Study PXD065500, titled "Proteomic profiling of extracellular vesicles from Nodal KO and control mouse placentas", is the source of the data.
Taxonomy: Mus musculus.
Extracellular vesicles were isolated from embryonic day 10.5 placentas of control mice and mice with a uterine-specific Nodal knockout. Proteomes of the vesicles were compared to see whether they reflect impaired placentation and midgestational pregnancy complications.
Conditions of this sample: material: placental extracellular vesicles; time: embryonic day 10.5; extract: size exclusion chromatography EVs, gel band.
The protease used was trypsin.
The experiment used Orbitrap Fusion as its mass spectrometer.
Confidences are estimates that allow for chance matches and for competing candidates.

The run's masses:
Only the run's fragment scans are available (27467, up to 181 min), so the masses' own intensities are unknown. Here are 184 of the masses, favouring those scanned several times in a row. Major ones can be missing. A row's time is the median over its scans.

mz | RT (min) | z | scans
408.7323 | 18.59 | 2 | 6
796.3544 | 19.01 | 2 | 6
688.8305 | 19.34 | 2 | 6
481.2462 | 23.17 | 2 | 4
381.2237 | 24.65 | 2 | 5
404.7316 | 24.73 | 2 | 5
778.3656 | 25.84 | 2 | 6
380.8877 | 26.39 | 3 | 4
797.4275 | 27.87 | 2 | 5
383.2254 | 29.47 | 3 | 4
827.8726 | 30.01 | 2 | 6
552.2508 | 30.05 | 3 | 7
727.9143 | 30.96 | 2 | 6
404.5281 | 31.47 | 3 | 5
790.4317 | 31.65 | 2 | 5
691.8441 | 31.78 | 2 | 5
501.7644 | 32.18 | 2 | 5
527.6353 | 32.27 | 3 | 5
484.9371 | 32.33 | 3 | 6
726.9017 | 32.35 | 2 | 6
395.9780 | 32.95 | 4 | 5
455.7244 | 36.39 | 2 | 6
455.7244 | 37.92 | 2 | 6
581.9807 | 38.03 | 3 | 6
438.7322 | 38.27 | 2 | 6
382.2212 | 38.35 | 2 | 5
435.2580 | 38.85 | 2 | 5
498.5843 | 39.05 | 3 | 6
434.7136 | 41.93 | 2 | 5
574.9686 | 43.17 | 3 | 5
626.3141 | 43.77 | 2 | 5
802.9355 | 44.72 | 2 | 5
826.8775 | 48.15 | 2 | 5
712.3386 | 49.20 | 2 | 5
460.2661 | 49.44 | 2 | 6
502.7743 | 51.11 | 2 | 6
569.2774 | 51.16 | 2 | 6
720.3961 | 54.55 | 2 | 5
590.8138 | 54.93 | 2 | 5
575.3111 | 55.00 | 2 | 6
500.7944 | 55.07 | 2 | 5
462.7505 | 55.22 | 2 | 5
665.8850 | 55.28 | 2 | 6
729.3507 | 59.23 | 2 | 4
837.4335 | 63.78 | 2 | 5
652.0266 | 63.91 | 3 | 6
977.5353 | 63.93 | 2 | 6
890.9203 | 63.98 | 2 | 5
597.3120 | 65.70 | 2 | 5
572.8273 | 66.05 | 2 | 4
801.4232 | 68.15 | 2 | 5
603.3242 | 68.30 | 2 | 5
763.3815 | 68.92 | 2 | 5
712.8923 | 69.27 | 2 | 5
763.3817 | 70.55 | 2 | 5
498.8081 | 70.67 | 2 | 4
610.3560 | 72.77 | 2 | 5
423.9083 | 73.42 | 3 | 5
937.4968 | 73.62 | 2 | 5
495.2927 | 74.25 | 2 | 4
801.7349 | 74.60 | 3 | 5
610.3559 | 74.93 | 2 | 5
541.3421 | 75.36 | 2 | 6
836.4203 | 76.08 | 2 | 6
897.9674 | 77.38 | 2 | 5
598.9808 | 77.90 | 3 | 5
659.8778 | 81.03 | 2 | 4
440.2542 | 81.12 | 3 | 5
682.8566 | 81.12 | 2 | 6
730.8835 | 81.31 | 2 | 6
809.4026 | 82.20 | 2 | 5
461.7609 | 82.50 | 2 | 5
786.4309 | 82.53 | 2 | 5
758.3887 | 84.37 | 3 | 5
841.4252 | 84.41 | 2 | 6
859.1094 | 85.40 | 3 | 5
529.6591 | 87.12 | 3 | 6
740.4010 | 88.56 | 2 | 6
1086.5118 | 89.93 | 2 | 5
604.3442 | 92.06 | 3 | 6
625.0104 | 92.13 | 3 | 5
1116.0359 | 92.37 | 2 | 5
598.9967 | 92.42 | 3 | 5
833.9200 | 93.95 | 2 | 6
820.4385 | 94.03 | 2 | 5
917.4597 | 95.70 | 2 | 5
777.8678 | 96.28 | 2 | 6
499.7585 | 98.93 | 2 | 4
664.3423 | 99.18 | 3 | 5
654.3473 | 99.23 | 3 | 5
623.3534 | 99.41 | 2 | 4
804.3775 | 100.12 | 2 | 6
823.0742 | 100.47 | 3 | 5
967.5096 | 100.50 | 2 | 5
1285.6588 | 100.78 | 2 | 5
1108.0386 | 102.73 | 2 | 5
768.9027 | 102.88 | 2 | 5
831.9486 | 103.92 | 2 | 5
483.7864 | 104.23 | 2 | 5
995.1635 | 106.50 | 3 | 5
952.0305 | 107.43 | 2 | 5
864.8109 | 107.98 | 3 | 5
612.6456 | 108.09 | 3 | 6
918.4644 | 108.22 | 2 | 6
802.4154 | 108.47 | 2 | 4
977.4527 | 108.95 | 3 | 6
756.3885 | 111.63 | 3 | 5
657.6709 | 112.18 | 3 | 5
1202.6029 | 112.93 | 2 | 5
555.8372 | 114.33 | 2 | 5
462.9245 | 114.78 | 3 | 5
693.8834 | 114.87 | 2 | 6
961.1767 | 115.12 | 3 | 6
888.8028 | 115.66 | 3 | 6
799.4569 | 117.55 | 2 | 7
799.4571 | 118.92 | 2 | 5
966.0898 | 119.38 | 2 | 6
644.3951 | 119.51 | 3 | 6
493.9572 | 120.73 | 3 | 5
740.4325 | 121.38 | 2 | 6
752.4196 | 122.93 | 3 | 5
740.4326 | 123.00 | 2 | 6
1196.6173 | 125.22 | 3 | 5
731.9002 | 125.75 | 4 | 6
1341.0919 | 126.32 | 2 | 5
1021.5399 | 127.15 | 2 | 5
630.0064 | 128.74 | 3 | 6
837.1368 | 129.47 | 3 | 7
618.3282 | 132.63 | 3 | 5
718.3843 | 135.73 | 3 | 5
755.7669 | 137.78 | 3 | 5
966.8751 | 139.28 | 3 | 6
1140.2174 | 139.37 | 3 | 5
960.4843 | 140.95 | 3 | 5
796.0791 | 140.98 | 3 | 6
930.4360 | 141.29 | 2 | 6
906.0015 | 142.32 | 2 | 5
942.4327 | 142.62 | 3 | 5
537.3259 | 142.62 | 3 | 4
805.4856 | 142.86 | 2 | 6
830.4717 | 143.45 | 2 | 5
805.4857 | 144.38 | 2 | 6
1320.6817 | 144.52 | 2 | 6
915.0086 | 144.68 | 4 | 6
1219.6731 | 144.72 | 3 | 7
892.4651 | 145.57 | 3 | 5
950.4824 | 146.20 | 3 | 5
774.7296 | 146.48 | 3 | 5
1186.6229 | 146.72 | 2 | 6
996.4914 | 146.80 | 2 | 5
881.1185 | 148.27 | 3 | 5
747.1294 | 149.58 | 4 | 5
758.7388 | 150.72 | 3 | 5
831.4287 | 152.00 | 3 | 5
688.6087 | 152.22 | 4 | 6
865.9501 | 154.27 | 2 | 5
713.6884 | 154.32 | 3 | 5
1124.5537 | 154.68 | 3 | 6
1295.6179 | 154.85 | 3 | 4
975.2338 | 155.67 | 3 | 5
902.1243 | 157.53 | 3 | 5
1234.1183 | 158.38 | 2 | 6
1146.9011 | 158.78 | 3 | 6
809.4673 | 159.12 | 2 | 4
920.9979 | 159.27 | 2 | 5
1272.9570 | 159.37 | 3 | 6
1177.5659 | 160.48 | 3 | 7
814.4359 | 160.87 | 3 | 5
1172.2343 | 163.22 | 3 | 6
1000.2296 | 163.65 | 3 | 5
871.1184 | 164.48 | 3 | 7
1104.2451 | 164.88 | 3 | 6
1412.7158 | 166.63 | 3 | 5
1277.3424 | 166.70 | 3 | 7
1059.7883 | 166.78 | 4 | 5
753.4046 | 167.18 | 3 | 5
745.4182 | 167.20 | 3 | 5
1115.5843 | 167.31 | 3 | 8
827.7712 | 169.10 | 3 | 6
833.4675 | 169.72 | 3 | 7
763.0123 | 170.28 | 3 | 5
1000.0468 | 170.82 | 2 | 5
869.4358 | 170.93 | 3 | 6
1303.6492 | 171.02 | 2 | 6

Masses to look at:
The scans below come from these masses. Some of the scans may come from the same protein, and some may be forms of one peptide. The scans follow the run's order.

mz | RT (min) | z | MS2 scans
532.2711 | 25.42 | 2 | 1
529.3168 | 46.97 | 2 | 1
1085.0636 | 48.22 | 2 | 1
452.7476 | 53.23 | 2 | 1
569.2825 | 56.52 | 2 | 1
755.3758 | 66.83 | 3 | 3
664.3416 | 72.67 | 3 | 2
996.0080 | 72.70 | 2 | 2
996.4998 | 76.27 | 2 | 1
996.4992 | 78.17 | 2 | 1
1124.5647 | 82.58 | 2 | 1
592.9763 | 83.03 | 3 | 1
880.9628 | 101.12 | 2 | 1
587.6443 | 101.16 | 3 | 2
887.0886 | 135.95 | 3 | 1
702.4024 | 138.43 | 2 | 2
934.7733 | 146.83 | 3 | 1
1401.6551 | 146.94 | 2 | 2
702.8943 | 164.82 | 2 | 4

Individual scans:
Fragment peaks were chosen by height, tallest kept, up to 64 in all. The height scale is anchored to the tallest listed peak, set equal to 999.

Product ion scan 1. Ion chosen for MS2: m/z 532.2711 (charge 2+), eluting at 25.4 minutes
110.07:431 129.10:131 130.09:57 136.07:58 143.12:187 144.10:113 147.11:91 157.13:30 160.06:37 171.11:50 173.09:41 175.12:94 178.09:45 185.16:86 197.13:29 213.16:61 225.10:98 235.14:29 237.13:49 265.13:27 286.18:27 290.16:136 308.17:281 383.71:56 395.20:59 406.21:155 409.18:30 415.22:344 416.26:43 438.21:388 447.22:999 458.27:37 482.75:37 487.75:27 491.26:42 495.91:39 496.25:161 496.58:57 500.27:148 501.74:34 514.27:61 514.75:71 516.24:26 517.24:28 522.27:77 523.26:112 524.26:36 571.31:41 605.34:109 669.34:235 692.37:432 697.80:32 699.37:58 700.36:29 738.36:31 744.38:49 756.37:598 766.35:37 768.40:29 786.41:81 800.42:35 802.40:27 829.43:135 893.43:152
Fragment annotation:
447.22,y7++
756.37,y6
692.37,y6-CH4SO
110.07,Imm-H
438.21,y7-H2O++
415.22,y7-CH4SO++
308.17,b3
669.34,y5
143.12,a2
893.43,y7
500.27,p-CH4SO++
290.16,b3-H2O
829.43,y7-CH4SO
523.26,p-H2O++
605.34,y5-CH4SO
225.10,internal HS
175.12,y1
522.27,y4
395.20,b4
171.11,b2
237.13,internal VH
458.27,y4-CH4SO
524.26,b5-H2O
738.36,y6-H2O
409.18,y3
487.75,y8-H2O++
Call: AVHSFLM(+15.99)SR
Probability correct: 99%

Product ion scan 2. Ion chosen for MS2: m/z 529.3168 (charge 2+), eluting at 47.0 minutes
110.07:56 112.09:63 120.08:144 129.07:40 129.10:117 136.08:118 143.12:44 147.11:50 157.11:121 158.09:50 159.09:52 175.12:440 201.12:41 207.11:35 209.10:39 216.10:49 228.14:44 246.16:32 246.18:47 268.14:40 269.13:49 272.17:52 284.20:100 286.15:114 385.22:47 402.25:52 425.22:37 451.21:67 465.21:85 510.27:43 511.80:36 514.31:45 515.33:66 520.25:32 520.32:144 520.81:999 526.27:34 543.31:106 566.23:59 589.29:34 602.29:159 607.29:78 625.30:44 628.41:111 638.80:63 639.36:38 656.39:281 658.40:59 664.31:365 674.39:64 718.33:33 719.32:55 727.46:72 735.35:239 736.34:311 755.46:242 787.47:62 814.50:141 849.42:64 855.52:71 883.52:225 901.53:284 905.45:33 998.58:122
Fragment annotation:
520.81,p-NH3++
175.12,y1
901.53,y7
656.39,b5
755.46,b6
883.52,b7
520.32,p-H2O++
814.50,y6
157.11,y1-H2O
286.15,y2-NH3
543.31,b4
727.46,a6
855.52,a7
515.33,y4
112.09,Imm-R-NH3
402.25,y3
159.09,Imm-W
158.09,y1-NH3
385.22,y3-NH3
228.14,internal VQ
639.36,b5-NH3
526.27,b4-NH3
Call: RSWLIVQR
Probability correct: 99%

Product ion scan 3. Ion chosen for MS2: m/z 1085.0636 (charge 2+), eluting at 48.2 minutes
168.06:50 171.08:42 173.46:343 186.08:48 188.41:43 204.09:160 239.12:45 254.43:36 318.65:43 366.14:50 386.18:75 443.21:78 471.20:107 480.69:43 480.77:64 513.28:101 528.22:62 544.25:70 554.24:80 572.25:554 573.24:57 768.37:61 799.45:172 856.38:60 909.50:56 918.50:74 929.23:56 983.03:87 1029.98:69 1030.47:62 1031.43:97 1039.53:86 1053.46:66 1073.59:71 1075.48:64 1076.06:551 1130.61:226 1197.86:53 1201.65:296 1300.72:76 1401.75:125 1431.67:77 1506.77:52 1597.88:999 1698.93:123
Fragment annotation:
1597.88,y16
572.25,b5
1076.06,p-H2O++
1201.65,y12
1130.61,y11
799.45,y16++
1401.75,y14
1698.93,y17
471.20,b4
513.28,y5
983.03,y19-H2O++
1039.53,b10
554.24,b5-H2O
443.21,a4
1300.72,y13
386.18,internal FHT
918.50,y18++
1073.59,y10
544.25,a5
768.37,b7
909.50,y18-H2O++
239.12,internal HT
Call: GEFHTPVTVAGPHVVQPSGPR
Probability correct: 90%

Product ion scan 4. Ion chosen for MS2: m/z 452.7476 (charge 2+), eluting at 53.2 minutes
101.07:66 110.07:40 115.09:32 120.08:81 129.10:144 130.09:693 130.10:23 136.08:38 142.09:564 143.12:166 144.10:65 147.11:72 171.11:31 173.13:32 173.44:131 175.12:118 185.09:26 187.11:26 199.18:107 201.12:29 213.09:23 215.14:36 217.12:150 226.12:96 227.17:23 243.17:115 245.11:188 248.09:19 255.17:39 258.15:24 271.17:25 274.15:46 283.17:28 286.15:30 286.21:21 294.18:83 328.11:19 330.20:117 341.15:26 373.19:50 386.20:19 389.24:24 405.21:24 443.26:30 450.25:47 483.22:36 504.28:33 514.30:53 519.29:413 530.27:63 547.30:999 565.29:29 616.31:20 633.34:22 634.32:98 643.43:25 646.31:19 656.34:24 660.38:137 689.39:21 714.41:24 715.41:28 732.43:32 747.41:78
Fragment annotation:
130.09,y1-NH3
129.10,y1-H2O
120.08,Imm-F
147.11,y1
373.19,a3
130.10,y1-H2O isotope
Call: EDRFIPK
Probability correct: 60%
Lower-ranked matches: MLREDLK (20%)

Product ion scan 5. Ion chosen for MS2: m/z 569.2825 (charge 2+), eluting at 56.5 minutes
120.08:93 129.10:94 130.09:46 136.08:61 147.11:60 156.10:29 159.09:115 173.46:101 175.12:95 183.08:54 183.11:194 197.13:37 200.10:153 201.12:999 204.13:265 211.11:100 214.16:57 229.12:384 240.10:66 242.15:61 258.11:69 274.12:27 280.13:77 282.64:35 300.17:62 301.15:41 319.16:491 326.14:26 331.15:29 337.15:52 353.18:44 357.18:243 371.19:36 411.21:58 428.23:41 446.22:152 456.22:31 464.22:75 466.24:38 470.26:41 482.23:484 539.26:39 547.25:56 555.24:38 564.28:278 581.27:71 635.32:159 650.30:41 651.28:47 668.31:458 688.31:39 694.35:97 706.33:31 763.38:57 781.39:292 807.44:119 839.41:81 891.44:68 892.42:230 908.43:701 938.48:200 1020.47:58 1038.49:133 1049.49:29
Fragment annotation:
201.12,a2
319.16,y3
482.23,y4
668.31,y5
229.12,b2
781.39,y6
204.13,y2
357.18,b3
892.42,y7-NH3
1038.49,y8
159.09,Imm-W
211.11,b2-H2O
129.10,y1-H2O
464.22,y4-H2O
258.11,internal EQ
240.10,internal EQ-H2O
300.17,internal LW
136.08,Imm-Y
242.15,internal QL
147.11,y1
1020.47,y8-H2O
214.16,internal QL-CO
651.28,y5-NH3
130.09,y1-NH3
353.18,internal EQL-H2O
428.23,internal QLW
470.26,b4
301.15,y3-H2O
371.19,internal EQL
326.14,y5-NH3++
Call: VEQLWYN(+0.98)GK
Probability correct: 99%

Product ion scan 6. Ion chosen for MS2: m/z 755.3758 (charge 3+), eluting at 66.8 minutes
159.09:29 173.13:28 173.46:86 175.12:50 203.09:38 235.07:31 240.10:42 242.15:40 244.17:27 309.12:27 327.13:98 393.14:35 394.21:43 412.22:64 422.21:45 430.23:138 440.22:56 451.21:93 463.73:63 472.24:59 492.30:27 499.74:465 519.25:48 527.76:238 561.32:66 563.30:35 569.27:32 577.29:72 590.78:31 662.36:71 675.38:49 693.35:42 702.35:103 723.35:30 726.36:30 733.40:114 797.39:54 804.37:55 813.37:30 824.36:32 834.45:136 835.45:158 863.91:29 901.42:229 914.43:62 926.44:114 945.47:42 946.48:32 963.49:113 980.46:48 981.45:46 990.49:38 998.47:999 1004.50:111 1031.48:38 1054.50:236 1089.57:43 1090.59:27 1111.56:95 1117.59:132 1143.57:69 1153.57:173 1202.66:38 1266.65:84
Fragment annotation:
998.47,y8
499.74,y8++
527.76,b9++
1054.50,b9
901.42,y7
1153.57,b10
926.44,b8
733.40,b7-CH4SO
1111.56,y9
451.21,y7++
1266.65,b11
577.29,b10++
662.36,b6-CH4SO
561.32,b5-H2O
463.73,b8++
804.37,y6
797.39,b7
175.12,y1
980.46,y8-H2O
981.45,y8-NH3
1089.57,b10-CH4SO
242.15,b2
1202.66,b11-CH4SO
235.07,internal SM(+15.99)
726.36,b6
159.09,Imm-W
492.30,b4
Call: LQIHSM(+15.99)AEQVLPPGWQEER
Probability correct: 99%

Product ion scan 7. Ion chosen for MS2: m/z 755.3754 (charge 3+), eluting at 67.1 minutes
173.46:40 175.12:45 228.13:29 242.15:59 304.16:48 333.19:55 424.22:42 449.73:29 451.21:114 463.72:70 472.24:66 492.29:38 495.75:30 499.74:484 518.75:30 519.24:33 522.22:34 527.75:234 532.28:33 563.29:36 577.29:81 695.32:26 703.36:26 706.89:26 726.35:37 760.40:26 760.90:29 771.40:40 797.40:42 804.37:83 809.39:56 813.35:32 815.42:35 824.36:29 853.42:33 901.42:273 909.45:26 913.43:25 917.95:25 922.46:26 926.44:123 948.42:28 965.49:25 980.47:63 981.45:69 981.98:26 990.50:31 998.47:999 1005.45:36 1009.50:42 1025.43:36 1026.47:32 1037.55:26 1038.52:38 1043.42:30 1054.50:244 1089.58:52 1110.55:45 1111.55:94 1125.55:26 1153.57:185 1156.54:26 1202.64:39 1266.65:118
Same precursor as scan 6 and at about the same time. Recurring here: that scan's b11, y1, y6, y7, y7++, y8, y8++ and y9.
Fragment annotation:
998.47,y8
499.74,y8++
901.42,y7
1054.50,b9
527.75,b9++
1153.57,b10
926.44,b8
1266.65,b11
451.21,y7++
1111.55,y9
804.37,y6
577.29,b10++
463.72,b8++
981.45,y8-NH3
980.47,y8-H2O
242.15,b2
1089.58,b10-CH4SO
304.16,y2
175.12,y1
797.40,b7
1202.64,b11-CH4SO
492.29,b4
519.24,b9-NH3++
990.50,b9-CH4SO
518.75,b9-H2O++
228.13,internal QV
695.32,internal PPGWQE
Call: LQIHSM(+15.99)AEQVLPPGWQEER
Probability correct: 99%

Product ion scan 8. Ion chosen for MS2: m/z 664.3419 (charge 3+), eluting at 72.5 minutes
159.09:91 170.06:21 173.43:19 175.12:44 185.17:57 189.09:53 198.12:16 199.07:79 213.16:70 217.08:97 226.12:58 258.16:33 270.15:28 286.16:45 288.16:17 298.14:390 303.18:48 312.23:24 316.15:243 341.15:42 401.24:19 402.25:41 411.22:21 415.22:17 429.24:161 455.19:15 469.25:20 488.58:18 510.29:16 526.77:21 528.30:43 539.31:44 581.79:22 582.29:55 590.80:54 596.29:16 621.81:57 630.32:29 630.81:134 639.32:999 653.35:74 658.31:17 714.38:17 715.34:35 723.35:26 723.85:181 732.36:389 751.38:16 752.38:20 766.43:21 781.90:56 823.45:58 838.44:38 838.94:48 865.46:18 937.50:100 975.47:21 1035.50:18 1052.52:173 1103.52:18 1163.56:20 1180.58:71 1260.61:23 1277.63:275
Fragment annotation:
639.32,y11++
298.14,b3-H2O
732.36,y12++
1277.63,y11
316.15,b3
723.85,y12-NH3++
1052.52,y9
429.24,b4
630.81,y11-NH3++
937.50,y8
217.08,b2
159.09,Imm-W
199.07,b2-H2O
653.35,y5
1180.58,y10
213.16,internal VI
226.12,internal PQ
823.45,y7
185.17,internal VI-CO
781.90,y13++
582.29,y10-NH3++
590.80,y10++
189.09,a2
303.18,y2
838.94,y14++ isotope
286.16,y2-NH3
175.12,y1
539.31,y4
528.30,b5
341.15,internal PQD
402.25,y3
838.44,y14++
630.32,y11-H2O++
723.35,y12-H2O++
312.23,internal VIV
1260.61,y11-NH3
581.79,y10-H2O++
411.22,b4-H2O
766.43,y6
526.77,y9++
469.25,y8++
1163.56,y10-NH3
401.24,a4
1035.50,y9-NH3
288.16,a3
714.38,b6
510.29,b5-H2O
198.12,internal PQ-CO
455.19,internal PQDN
Call: DTVIVWPQDNGLNHVQR
Probability correct: 99%

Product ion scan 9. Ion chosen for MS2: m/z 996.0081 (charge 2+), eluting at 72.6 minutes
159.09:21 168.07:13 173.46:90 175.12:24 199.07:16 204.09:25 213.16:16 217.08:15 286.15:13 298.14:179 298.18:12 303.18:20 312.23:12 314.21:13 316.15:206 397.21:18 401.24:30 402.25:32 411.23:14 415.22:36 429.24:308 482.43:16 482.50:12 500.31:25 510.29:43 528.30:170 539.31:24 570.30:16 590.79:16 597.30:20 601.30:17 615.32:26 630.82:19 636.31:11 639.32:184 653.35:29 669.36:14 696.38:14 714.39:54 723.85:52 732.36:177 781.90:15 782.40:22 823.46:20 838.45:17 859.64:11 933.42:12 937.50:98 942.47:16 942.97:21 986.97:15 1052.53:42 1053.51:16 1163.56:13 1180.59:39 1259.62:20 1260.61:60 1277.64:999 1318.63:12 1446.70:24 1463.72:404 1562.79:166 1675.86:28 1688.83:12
Same neutral mass as scan 8, in a different charge state and at about the same time. Shared peaks include scan 8's y9, y10, y10++, y11, y11++, y12++, y13++ and y14++.
Fragment annotation:
1277.64,y11
1463.72,y12
429.24,b4
316.15,b3
639.32,y11++
298.14,b3-H2O
732.36,y12++
528.30,b5
1562.79,y13
937.50,y8
1260.61,y11-NH3
714.39,b6
723.85,y12-NH3++
510.29,b5-H2O
1052.53,y9
1180.59,y10
402.25,y3
401.24,a4
653.35,y5
1675.86,y14
500.31,a5
1446.70,y12-NH3
175.12,y1
539.31,y4
782.40,y13++ isotope
159.09,Imm-W
303.18,y2
823.46,y7
1259.62,y11-H2O
630.82,y11-NH3++
838.45,y14++
199.07,b2-H2O
590.79,y10++
213.16,internal VI
217.08,b2
781.90,y13++
696.38,b6-H2O
411.23,b4-H2O
314.21,internal TVI
286.15,y2-NH3
1163.56,y10-NH3
1688.83,b15
312.23,internal VIV
Call: DTVIVWPQDNGLNHVQR
Probability correct: 99%

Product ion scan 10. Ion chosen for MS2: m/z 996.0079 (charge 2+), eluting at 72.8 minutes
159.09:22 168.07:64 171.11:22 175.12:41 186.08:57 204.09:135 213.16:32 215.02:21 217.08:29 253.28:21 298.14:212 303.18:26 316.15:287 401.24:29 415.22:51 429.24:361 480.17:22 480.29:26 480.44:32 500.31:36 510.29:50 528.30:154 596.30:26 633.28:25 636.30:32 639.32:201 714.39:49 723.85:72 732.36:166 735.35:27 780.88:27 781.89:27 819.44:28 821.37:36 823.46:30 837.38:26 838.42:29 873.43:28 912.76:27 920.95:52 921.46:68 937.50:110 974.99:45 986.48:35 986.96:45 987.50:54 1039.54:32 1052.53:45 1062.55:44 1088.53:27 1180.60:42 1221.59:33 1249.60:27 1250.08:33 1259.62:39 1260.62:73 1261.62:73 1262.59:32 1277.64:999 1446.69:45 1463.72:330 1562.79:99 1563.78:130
Same precursor as scan 9 and at about the same time. The peaks in common include that scan's y8, y9, y11, y11++, y12, y12++, y13 and y13++.
Fragment annotation:
1277.64,y11
429.24,b4
1463.72,y12
316.15,b3
298.14,b3-H2O
639.32,y11++
732.36,y12++
528.30,b5
1563.78,y13 isotope
937.50,y8
1562.79,y13
1261.62,y11-NH3 isotope
1260.62,y11-NH3
723.85,y12-NH3++
987.50,p-NH3++
510.29,b5-H2O
714.39,b6
1052.53,y9
1446.69,y12-NH3
175.12,y1
1259.62,y11-H2O
500.31,a5
213.16,internal VI
823.46,y7
401.24,a4
217.08,b2
781.89,y13++
303.18,y2
171.11,internal GL
159.09,Imm-W
Call: DTVIVWPQDNGLNHVQR
Probability correct: 99%

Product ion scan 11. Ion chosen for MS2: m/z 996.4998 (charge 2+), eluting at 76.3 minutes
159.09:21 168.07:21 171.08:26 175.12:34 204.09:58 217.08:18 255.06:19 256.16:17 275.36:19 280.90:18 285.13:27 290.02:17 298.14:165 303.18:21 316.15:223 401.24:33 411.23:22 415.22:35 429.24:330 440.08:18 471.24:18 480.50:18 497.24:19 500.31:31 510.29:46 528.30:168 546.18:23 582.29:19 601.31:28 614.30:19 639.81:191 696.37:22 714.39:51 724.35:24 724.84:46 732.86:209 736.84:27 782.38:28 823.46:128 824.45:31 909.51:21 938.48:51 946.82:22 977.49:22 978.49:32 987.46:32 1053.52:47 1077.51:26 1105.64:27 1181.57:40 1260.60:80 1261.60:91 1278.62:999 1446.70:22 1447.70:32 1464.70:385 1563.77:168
Against scan 8, this peptide measures about 0.98 Da heavier. Recurring here: scan 8's b2, b3, b4, b5, b6, y1, y2 and y7. Shifted by that mass, divided by the ion's charge: scan 8's y8 to 938.48, y9 to 1053.52, y10 to 1181.57, y11 to 1278.62, y11++ to 639.81.
Fragment annotation:
1278.62,y11
1464.70,y12
429.24,b4
316.15,b3
732.86,y12++
639.81,y11++
528.30,b5
1563.77,y13
298.14,b3-H2O
823.46,y7
1261.60,y11-NH3
938.48,y8
714.39,b6
1053.52,y9
510.29,b5-H2O
1181.57,y10
175.12,y1
401.24,a4
1447.70,y12-H2O isotope
500.31,a5
824.45,y7 isotope
724.35,y12-NH3++
1446.70,y12-H2O
411.23,b4-H2O
696.37,b6-H2O
159.09,Imm-W
303.18,y2
582.29,y10-H2O++
217.08,b2
Call: DTVIVWPQDN(+0.98)GLNHVQR
Probability correct: 95%

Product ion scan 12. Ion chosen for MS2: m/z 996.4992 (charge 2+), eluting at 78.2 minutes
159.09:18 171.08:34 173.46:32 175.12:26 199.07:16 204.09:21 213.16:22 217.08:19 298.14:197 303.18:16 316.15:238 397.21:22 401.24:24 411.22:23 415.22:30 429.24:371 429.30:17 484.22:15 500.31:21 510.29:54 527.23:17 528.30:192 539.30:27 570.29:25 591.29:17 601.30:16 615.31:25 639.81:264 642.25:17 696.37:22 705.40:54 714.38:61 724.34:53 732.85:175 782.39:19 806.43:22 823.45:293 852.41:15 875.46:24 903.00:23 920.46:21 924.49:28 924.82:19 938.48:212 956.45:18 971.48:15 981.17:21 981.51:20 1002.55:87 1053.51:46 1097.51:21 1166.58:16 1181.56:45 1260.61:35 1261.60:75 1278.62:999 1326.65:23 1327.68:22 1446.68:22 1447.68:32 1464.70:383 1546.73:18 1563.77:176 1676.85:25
The same precursor as scan 11, but 2 min later. The peaks in common include that scan's y8, y9, y10, y11, y11++, y12, y12++ and y13.
Fragment annotation:
1278.62,y11
1464.70,y12
429.24,b4
823.45,y7
639.81,y11++
316.15,b3
938.48,y8
298.14,b3-H2O
528.30,b5
1563.77,y13
732.85,y12++
1261.60,y11-NH3
714.38,b6
510.29,b5-H2O
724.34,y12-NH3++
1053.51,y9
1181.56,y10
1260.61,y11-H2O
1447.68,y12-NH3
539.30,y4
175.12,y1
1676.85,y14
401.24,a4
411.22,b4-H2O
696.37,b6-H2O
806.43,y7-NH3
1446.68,y12-H2O
213.16,internal VI
500.31,a5
217.08,b2
782.39,y13++
159.09,Imm-W
1546.73,y13-NH3
527.23,internal WPQD
591.29,y10++
303.18,y2
199.07,b2-H2O
Call: DTVIVWPQDN(+0.98)GLNHVQR
Probability correct: 99%

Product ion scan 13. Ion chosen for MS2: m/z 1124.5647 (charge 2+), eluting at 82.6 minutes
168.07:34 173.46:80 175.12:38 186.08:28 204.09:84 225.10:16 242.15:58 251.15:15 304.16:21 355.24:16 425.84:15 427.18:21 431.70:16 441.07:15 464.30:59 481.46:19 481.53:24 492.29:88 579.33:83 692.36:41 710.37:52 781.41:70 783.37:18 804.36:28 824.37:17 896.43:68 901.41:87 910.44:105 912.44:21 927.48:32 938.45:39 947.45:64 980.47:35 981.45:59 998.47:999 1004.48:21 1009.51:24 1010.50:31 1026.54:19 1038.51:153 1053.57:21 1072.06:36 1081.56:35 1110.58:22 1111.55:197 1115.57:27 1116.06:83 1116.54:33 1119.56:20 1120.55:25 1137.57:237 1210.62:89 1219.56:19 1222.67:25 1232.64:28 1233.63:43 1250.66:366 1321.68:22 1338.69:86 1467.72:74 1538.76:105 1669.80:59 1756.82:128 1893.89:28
Relative to scan 7, this peptide measures about 15.99 Da lighter. The peaks in common include scan 7's b2, b4, y1, y2, y6, y7, y8 and y9. Shifted by that mass: scan 7's b7 to 781.41, b8 to 910.44, b9 to 1038.51, b10 to 1137.57, b11 to 1250.66.
Fragment annotation:
998.47,y8
1250.66,b11
1137.57,b10
1111.55,y9
1038.51,b9
1756.82,y15
910.44,b8
1538.76,y13
1210.62,y10
492.29,b4
901.41,y7
1338.69,y11
579.33,b5
1467.72,y12
781.41,b7
947.45,y16++
464.30,a4
981.45,y8-NH3
1669.80,y14
242.15,b2
710.37,b6
1233.63,b11-NH3
692.36,b6-H2O
938.45,y16-H2O++
175.12,y1
1010.50,a9
1232.64,b11-H2O
804.36,y6
1893.89,y16
1115.57,p-H2O++
1120.55,b10-NH3
1222.67,a11
427.18,internal HSMA
304.16,y2
1119.56,b10-H2O
225.10,internal HS
355.24,b3
251.15,internal IH
Call: LQIHSMAEQVLPPGWQEER
Probability correct: 99%

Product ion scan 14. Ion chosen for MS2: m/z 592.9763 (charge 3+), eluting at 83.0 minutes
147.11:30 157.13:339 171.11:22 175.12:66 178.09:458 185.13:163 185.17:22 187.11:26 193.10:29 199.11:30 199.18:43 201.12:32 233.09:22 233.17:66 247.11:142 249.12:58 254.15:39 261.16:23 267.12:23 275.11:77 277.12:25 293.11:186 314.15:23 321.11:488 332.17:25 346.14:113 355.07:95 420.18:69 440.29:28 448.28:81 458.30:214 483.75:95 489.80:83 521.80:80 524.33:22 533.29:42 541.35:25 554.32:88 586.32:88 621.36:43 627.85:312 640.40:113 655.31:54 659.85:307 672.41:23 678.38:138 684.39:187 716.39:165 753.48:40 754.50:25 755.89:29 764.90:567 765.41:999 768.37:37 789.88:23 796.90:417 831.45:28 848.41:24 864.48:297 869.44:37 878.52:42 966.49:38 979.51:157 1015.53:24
Fragment annotation:
765.41,y13-CH4SO++ isotope
764.90,y13-CH4SO++
796.90,y13++
157.13,a2
627.85,y11-CH4SO++
659.85,y11++
684.39,y12-CH4SO++
716.39,y12++
185.13,b2
346.14,b3
586.32,y10++
554.32,y10-CH4SO++
489.80,y9-CH4SO++
448.28,y8++
521.80,y9++
175.12,y1
878.52,y8-NH3
254.15,internal GVP
541.35,y4
524.33,y4-NH3
Call: ALC[+58.0055]LFEM[+15.9949]PTGVPLRR
Probability correct: 90%

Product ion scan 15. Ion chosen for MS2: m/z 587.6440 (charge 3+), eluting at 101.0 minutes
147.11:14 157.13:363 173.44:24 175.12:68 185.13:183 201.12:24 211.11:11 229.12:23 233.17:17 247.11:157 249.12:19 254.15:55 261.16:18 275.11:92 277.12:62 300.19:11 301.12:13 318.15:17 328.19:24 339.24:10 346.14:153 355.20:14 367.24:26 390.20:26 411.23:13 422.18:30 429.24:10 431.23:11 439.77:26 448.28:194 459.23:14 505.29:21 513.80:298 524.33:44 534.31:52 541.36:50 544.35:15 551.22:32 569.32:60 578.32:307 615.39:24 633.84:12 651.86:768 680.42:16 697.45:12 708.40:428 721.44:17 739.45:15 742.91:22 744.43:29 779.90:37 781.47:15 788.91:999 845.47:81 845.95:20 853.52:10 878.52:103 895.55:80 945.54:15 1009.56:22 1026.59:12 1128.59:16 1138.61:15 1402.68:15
Against scan 14, the neutral mass is about 16.00 Da lighter. Recurring here: scan 14's b2, b3, y1, y4 and y8++. Moved by the same mass, divided by the ion's charge: scan 14's y9++ to 513.80, y10++ to 578.32, y11++ to 651.86, y12++ to 708.40, y13++ to 788.91.
Fragment annotation:
788.91,y13++
651.86,y11++
708.40,y12++
157.13,a2
578.32,y10++
513.80,y9++
448.28,y8++
185.13,b2
247.11,internal LC[+58.0055]-CO
346.14,b3
878.52,y8-NH3
275.11,internal LC[+58.0055]
895.55,y8
175.12,y1
277.12,internal FE
569.32,y10-H2O++
254.15,internal GVP
541.36,y4
524.33,y4-NH3
779.90,y13-H2O++
551.22,internal C[+58.0055]LFE
422.18,internal C[+58.0055]LF
367.24,internal GVPL
439.77,y8-NH3++
390.20,internal LFE
1009.56,y9-NH3
505.29,y9-NH3++
249.12,internal FE-CO
261.16,internal LF
233.17,internal LF-CO
318.15,a3
680.42,y6-NH3
1138.61,y10-NH3
781.47,y7-NH3
459.23,b4
355.20,internal PTGV
697.45,y6
1026.59,y9
431.23,a4
Call: ALC[+58.0055]LFEMPTGVPLRR
Probability correct: 90%

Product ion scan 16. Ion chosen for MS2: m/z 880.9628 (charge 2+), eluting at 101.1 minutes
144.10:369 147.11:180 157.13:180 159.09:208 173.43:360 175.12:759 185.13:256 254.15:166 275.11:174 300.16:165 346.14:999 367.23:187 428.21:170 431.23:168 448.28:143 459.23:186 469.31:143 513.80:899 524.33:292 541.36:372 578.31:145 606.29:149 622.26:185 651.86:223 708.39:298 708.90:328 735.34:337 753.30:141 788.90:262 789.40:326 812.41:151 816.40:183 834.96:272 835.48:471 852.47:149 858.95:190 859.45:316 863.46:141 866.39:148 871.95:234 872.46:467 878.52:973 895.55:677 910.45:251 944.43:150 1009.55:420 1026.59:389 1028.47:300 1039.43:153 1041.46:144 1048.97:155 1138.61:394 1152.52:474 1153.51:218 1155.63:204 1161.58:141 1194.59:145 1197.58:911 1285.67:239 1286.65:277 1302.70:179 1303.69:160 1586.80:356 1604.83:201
The same neutral mass as scan 15, in a different charge state and at about the same time. Recurring here: scan 15's y8, y8++, y9, y9++, y10++, y11++, y12++ and y13++.
Fragment annotation:
346.14,b3
878.52,y8-NH3
513.80,y9++
175.12,y1
895.55,y8
872.46,p-NH3++
1138.61,y10-NH3
1026.59,y9
541.36,y4
1586.80,b14
735.34,b6
708.90,y12++ isotope
789.40,y13++ isotope
708.39,y12++
524.33,y4-NH3
1286.65,y11-NH3 isotope
788.90,y13++
185.13,b2
1285.67,y11-NH3
871.95,p-H2O++
651.86,y11++
1155.63,y10
367.23,internal GVPL
459.23,b4
157.13,a2
1302.70,y11
275.11,internal LC[+58.0055]
431.23,a4
254.15,internal GVP
1303.69,y11 isotope
606.29,b5
578.31,y10++
448.28,y8++
Call: ALC[+58.0055]LFEMPTGVPLRR
Probability correct: 90%

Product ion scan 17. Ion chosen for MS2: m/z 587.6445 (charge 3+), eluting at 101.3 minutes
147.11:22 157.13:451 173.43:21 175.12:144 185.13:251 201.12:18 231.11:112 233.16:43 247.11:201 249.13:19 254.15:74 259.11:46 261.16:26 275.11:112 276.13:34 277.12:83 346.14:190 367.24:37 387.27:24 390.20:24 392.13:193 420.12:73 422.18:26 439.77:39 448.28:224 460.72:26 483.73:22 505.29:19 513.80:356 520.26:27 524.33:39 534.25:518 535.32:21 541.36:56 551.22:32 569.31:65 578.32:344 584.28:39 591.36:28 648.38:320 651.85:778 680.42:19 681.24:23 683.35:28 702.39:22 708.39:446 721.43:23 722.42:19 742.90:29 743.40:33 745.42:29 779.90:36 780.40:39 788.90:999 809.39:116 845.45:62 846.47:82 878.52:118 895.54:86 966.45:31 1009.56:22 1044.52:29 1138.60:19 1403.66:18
The same neutral mass as scan 16, in a different charge state and at about the same time. Recurring here: that scan's y4, y8, y8++, y9++, y10++, y11++, y12++ and y13++.
Fragment annotation:
788.90,y13++
651.85,y11++
157.13,a2
708.39,y12++
513.80,y9++
578.32,y10++
185.13,b2
448.28,y8++
247.11,internal LC[+58.0055]-CO
346.14,b3
175.12,y1
878.52,y8-NH3
275.11,internal LC[+58.0055]
895.54,y8
277.12,internal FE
254.15,internal GVP
569.31,y10-H2O++
845.45,y14++
541.36,y4
259.11,internal FE-H2O
233.16,internal LF-CO
524.33,y4-NH3
439.77,y8-NH3++
780.40,y13-H2O++ isotope
367.24,internal GVPL
779.90,y13-H2O++
551.22,internal C[+58.0055]LFE
422.18,internal C[+58.0055]LF
261.16,internal LF
390.20,internal LFE
1009.56,y9-NH3
249.13,internal FE-CO
505.29,y9-NH3++
1138.60,y10-NH3
680.42,y6-NH3
Call: ALC[+58.0055]LFEMPTGVPLRR
Probability correct: 90%

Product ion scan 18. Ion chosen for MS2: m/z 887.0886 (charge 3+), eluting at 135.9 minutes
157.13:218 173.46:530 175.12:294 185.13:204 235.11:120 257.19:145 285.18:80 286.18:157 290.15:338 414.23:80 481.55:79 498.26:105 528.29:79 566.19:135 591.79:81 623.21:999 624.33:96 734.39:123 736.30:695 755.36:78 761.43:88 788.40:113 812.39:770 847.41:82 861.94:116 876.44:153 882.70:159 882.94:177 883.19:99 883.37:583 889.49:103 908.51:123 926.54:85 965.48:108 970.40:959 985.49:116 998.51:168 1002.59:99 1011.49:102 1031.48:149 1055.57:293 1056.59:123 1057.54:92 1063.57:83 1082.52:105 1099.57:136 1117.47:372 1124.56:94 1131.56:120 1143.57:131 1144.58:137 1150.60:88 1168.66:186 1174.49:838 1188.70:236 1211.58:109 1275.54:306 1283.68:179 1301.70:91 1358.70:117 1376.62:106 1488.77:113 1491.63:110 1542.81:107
Fragment annotation:
623.21,y5
970.40,y8
1174.49,y10
736.30,y6
883.37,y7
1117.47,y9
290.15,y2
1275.54,y11
175.12,y1
1055.57,b9
157.13,a2
185.13,b2
1168.66,b10
1283.68,b11
286.18,b3
566.19,y4
734.39,b13-H2O++
908.51,b8
235.11,internal FS
1491.63,y13
1542.81,b14
761.43,b7
528.29,b9++
Call: AITPLHQFFLDTTGFSFLGC[+58.0055]DDR
Probability correct: 90%

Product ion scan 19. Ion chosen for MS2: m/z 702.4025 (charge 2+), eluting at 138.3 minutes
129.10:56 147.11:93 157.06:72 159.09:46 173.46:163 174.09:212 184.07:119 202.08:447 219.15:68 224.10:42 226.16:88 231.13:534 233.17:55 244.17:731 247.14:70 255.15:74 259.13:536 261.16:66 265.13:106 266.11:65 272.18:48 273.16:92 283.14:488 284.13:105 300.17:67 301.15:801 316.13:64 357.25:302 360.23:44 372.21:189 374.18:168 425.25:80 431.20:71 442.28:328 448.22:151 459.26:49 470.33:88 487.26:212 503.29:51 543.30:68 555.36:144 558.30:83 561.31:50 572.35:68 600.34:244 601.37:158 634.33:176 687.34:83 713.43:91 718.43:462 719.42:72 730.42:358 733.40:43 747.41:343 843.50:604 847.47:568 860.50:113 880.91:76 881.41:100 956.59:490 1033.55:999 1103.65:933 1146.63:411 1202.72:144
Fragment annotation:
1103.65,y9
301.15,b3
244.17,y2
843.50,y7
956.59,y8
283.14,b3-H2O
202.08,b2
730.42,y6
357.25,y3
487.26,internal LIEM
174.09,a2
374.18,internal IEM
601.37,y5
448.22,b4
1202.72,y10
184.07,b2-H2O
284.13,b3-NH3
147.11,y1
273.16,a3
226.16,y2-H2O
470.33,y4
431.20,b4-NH3
247.14,internal VF
219.15,internal VF-CO
543.30,b5-H2O
261.16,internal FL
129.10,y1-H2O
233.17,internal FL-CO
503.29,internal FLIE
561.31,b5
360.23,internal VFL
Call: NSVFLIEMLLPK
Probability correct: 99%

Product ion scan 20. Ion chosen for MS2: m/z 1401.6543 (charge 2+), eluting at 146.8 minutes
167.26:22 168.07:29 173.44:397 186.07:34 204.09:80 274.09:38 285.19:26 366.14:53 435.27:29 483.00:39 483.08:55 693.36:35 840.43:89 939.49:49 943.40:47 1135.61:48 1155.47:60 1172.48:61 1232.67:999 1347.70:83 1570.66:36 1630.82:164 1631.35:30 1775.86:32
Fragment annotation:
1232.67,y10
1630.82,y13
840.43,y6
1347.70,y11
1172.48,b10
1155.47,b10-NH3
939.49,y7
1135.61,y9
943.40,b8
1570.66,b13
693.36,y5
435.27,y3
Call: YSSSLYNQNDPWDPPVVFEEFLR
Probability correct: 90%

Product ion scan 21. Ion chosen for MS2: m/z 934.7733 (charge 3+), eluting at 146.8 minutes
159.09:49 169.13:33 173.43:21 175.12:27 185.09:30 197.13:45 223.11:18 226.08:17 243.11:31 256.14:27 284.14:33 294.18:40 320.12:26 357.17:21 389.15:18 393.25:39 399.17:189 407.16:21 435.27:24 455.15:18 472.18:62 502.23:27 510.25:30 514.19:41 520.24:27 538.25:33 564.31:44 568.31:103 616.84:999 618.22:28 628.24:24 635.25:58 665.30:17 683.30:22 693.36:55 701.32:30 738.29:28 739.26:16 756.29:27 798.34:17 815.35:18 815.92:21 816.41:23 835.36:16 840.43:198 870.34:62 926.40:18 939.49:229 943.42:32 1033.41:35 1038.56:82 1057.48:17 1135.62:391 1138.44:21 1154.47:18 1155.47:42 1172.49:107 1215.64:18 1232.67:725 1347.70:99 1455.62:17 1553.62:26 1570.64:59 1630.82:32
The same neutral mass as scan 20, in a different charge state and at about the same time. Shared peaks include that scan's y3, y5, y6, y7, y9, y10, y11 and y13.
Fragment annotation:
616.84,y10++
1232.67,y10
1135.62,y9
939.49,y7
840.43,y6
399.17,internal DPW
1172.49,b10
568.31,y9++
1347.70,y11
1038.56,y8
472.18,internal NQND
1570.64,b13
693.36,y5
159.09,Imm-W
197.13,internal PV
564.31,y4
1155.47,b10-NH3
514.19,internal DPWD
294.18,internal PPV
393.25,internal PPVV
284.14,internal PW
169.13,internal PV-CO
538.25,b5
943.42,b8
1630.82,y13
243.11,internal NQ
701.32,b6
510.25,a5
520.24,b5-H2O
175.12,y1
256.14,internal PW-CO
1553.62,b13-NH3
320.12,b3-H2O
435.27,y3
816.41,y13++ isotope
683.30,b6-H2O
407.16,b4-H2O
815.92,y13++
1215.64,y10-NH3
815.35,b7
1154.47,b10-H2O
223.11,a2
1455.62,b12
Call: YSSSLYNQNDPWDPPVVFEEFLR
Probability correct: 99%

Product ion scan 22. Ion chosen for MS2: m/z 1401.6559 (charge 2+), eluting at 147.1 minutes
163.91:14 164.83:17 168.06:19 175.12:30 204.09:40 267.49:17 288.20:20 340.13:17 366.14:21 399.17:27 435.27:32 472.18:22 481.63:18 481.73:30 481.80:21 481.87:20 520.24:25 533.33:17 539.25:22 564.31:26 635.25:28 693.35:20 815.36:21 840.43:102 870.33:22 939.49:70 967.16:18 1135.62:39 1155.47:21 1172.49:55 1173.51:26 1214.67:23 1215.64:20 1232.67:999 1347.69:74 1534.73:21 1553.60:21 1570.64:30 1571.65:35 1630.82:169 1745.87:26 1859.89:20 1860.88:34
Same neutral mass as scan 21, at another charge and at about the same time. Shared peaks include that scan's y4, y5, y6, y7, y9, y10, y11 and y13.
Fragment annotation:
1232.67,y10
1630.82,y13
840.43,y6
1347.69,y11
939.49,y7
1172.49,b10
1135.62,y9
1571.65,b13 isotope
1860.88,y15 isotope
435.27,y3
1570.64,b13
175.12,y1
399.17,internal DPW
1745.87,y14
564.31,y4
1173.51,b10 isotope
520.24,b5-H2O
1214.67,y10-H2O
472.18,internal NQND
1155.47,b10-NH3
815.36,b7
1553.60,b13-NH3
1859.89,y15
288.20,y2
693.35,y5
1215.64,y10-NH3
Call: YSSSLYNQNDPWDPPVVFEEFLR
Probability correct: 99%

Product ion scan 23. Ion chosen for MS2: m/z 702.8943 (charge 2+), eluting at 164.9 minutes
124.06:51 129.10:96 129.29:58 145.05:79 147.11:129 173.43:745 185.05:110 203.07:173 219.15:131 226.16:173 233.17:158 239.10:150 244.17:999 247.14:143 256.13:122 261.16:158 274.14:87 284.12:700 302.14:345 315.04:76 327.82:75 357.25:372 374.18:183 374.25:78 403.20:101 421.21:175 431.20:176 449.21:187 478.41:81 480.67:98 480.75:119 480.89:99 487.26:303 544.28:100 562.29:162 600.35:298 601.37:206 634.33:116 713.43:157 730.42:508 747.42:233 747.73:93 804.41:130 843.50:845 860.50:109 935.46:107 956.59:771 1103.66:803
Against scan 19, the neutral mass is about 0.98 Da heavier. Shared peaks include that scan's y1, y2, y3, y5, y6, y7, y8 and y9. Shifted by that mass: that scan's b2 to 203.07, b3 to 302.14, b4 to 449.21, b5 to 562.29.
Fragment annotation:
244.17,y2
843.50,y7
1103.66,y9
956.59,y8
284.12,b3-H2O
730.42,y6
357.25,y3
302.14,b3
487.26,internal LIEM
601.37,y5
449.21,b4
374.18,internal IEM
431.20,b4-H2O
421.21,a4
203.07,b2
226.16,y2-H2O
562.29,b5
233.17,internal FL-CO
261.16,internal FL
247.14,internal VF
219.15,internal VF-CO
804.41,b7
147.11,y1
185.05,b2-H2O
935.46,b8
544.28,b5-H2O
129.10,y1-H2O
274.14,a3
374.25,internal FLI
Call: N(+0.98)SVFLIEMLLPK
Probability correct: 99%

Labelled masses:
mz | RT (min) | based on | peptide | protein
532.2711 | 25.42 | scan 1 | AVHSFLM(+15.99)SR | Aoc1
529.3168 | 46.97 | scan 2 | RSWLIVQR | Aoc1
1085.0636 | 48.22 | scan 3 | GEFHTPVTVAGPHVVQPSGPR | Aoc1
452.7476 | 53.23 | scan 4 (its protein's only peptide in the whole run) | EDRFIPK (uncertain) | Loxhd1, if the peptide is right (rests on one peptide)
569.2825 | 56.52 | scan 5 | VEQLWYN(+0.98)GK | Aoc1
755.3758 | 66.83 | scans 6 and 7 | LQIHSM(+15.99)AEQVLPPGWQEER | Aoc1
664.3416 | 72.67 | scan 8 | DTVIVWPQDNGLNHVQR | Aoc1
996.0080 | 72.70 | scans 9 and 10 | DTVIVWPQDNGLNHVQR | Aoc1
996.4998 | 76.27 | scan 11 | DTVIVWPQDN(+0.98)GLNHVQR | Aoc1
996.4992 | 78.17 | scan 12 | DTVIVWPQDN(+0.98)GLNHVQR | Aoc1
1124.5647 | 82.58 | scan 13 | LQIHSMAEQVLPPGWQEER | Aoc1
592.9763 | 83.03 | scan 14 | ALC[+58.0055]LFEM[+15.9949]PTGVPLRR | Aoc1
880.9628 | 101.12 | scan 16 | ALC[+58.0055]LFEMPTGVPLRR | Aoc1
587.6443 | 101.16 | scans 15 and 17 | ALC[+58.0055]LFEMPTGVPLRR | Aoc1
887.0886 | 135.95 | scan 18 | AITPLHQFFLDTTGFSFLGC[+58.0055]DDR | Aoc1
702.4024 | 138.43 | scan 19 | NSVFLIEMLLPK | Aoc1
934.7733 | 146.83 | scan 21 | YSSSLYNQNDPWDPPVVFEEFLR | Aoc1
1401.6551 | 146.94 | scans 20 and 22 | YSSSLYNQNDPWDPPVVFEEFLR | Aoc1
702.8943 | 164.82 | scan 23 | N(+0.98)SVFLIEMLLPK | Aoc1

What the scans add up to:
- Scans 1, 2, 3, 5, 6, 7, 8, 9, 10, 11, 12, 13, 14, 15, 16, 17, 18, 19, 20, 21, 22 and 23: 10 peptides of Diamine oxidase [copper-containing] (Aoc1, Q8JZQ5). These scans cover residues 43-51, 67-78, 158-180, 198-205, 233-241, 289-309, 415-429, 595-613, 633-655 and 712-728 of its 751 residues.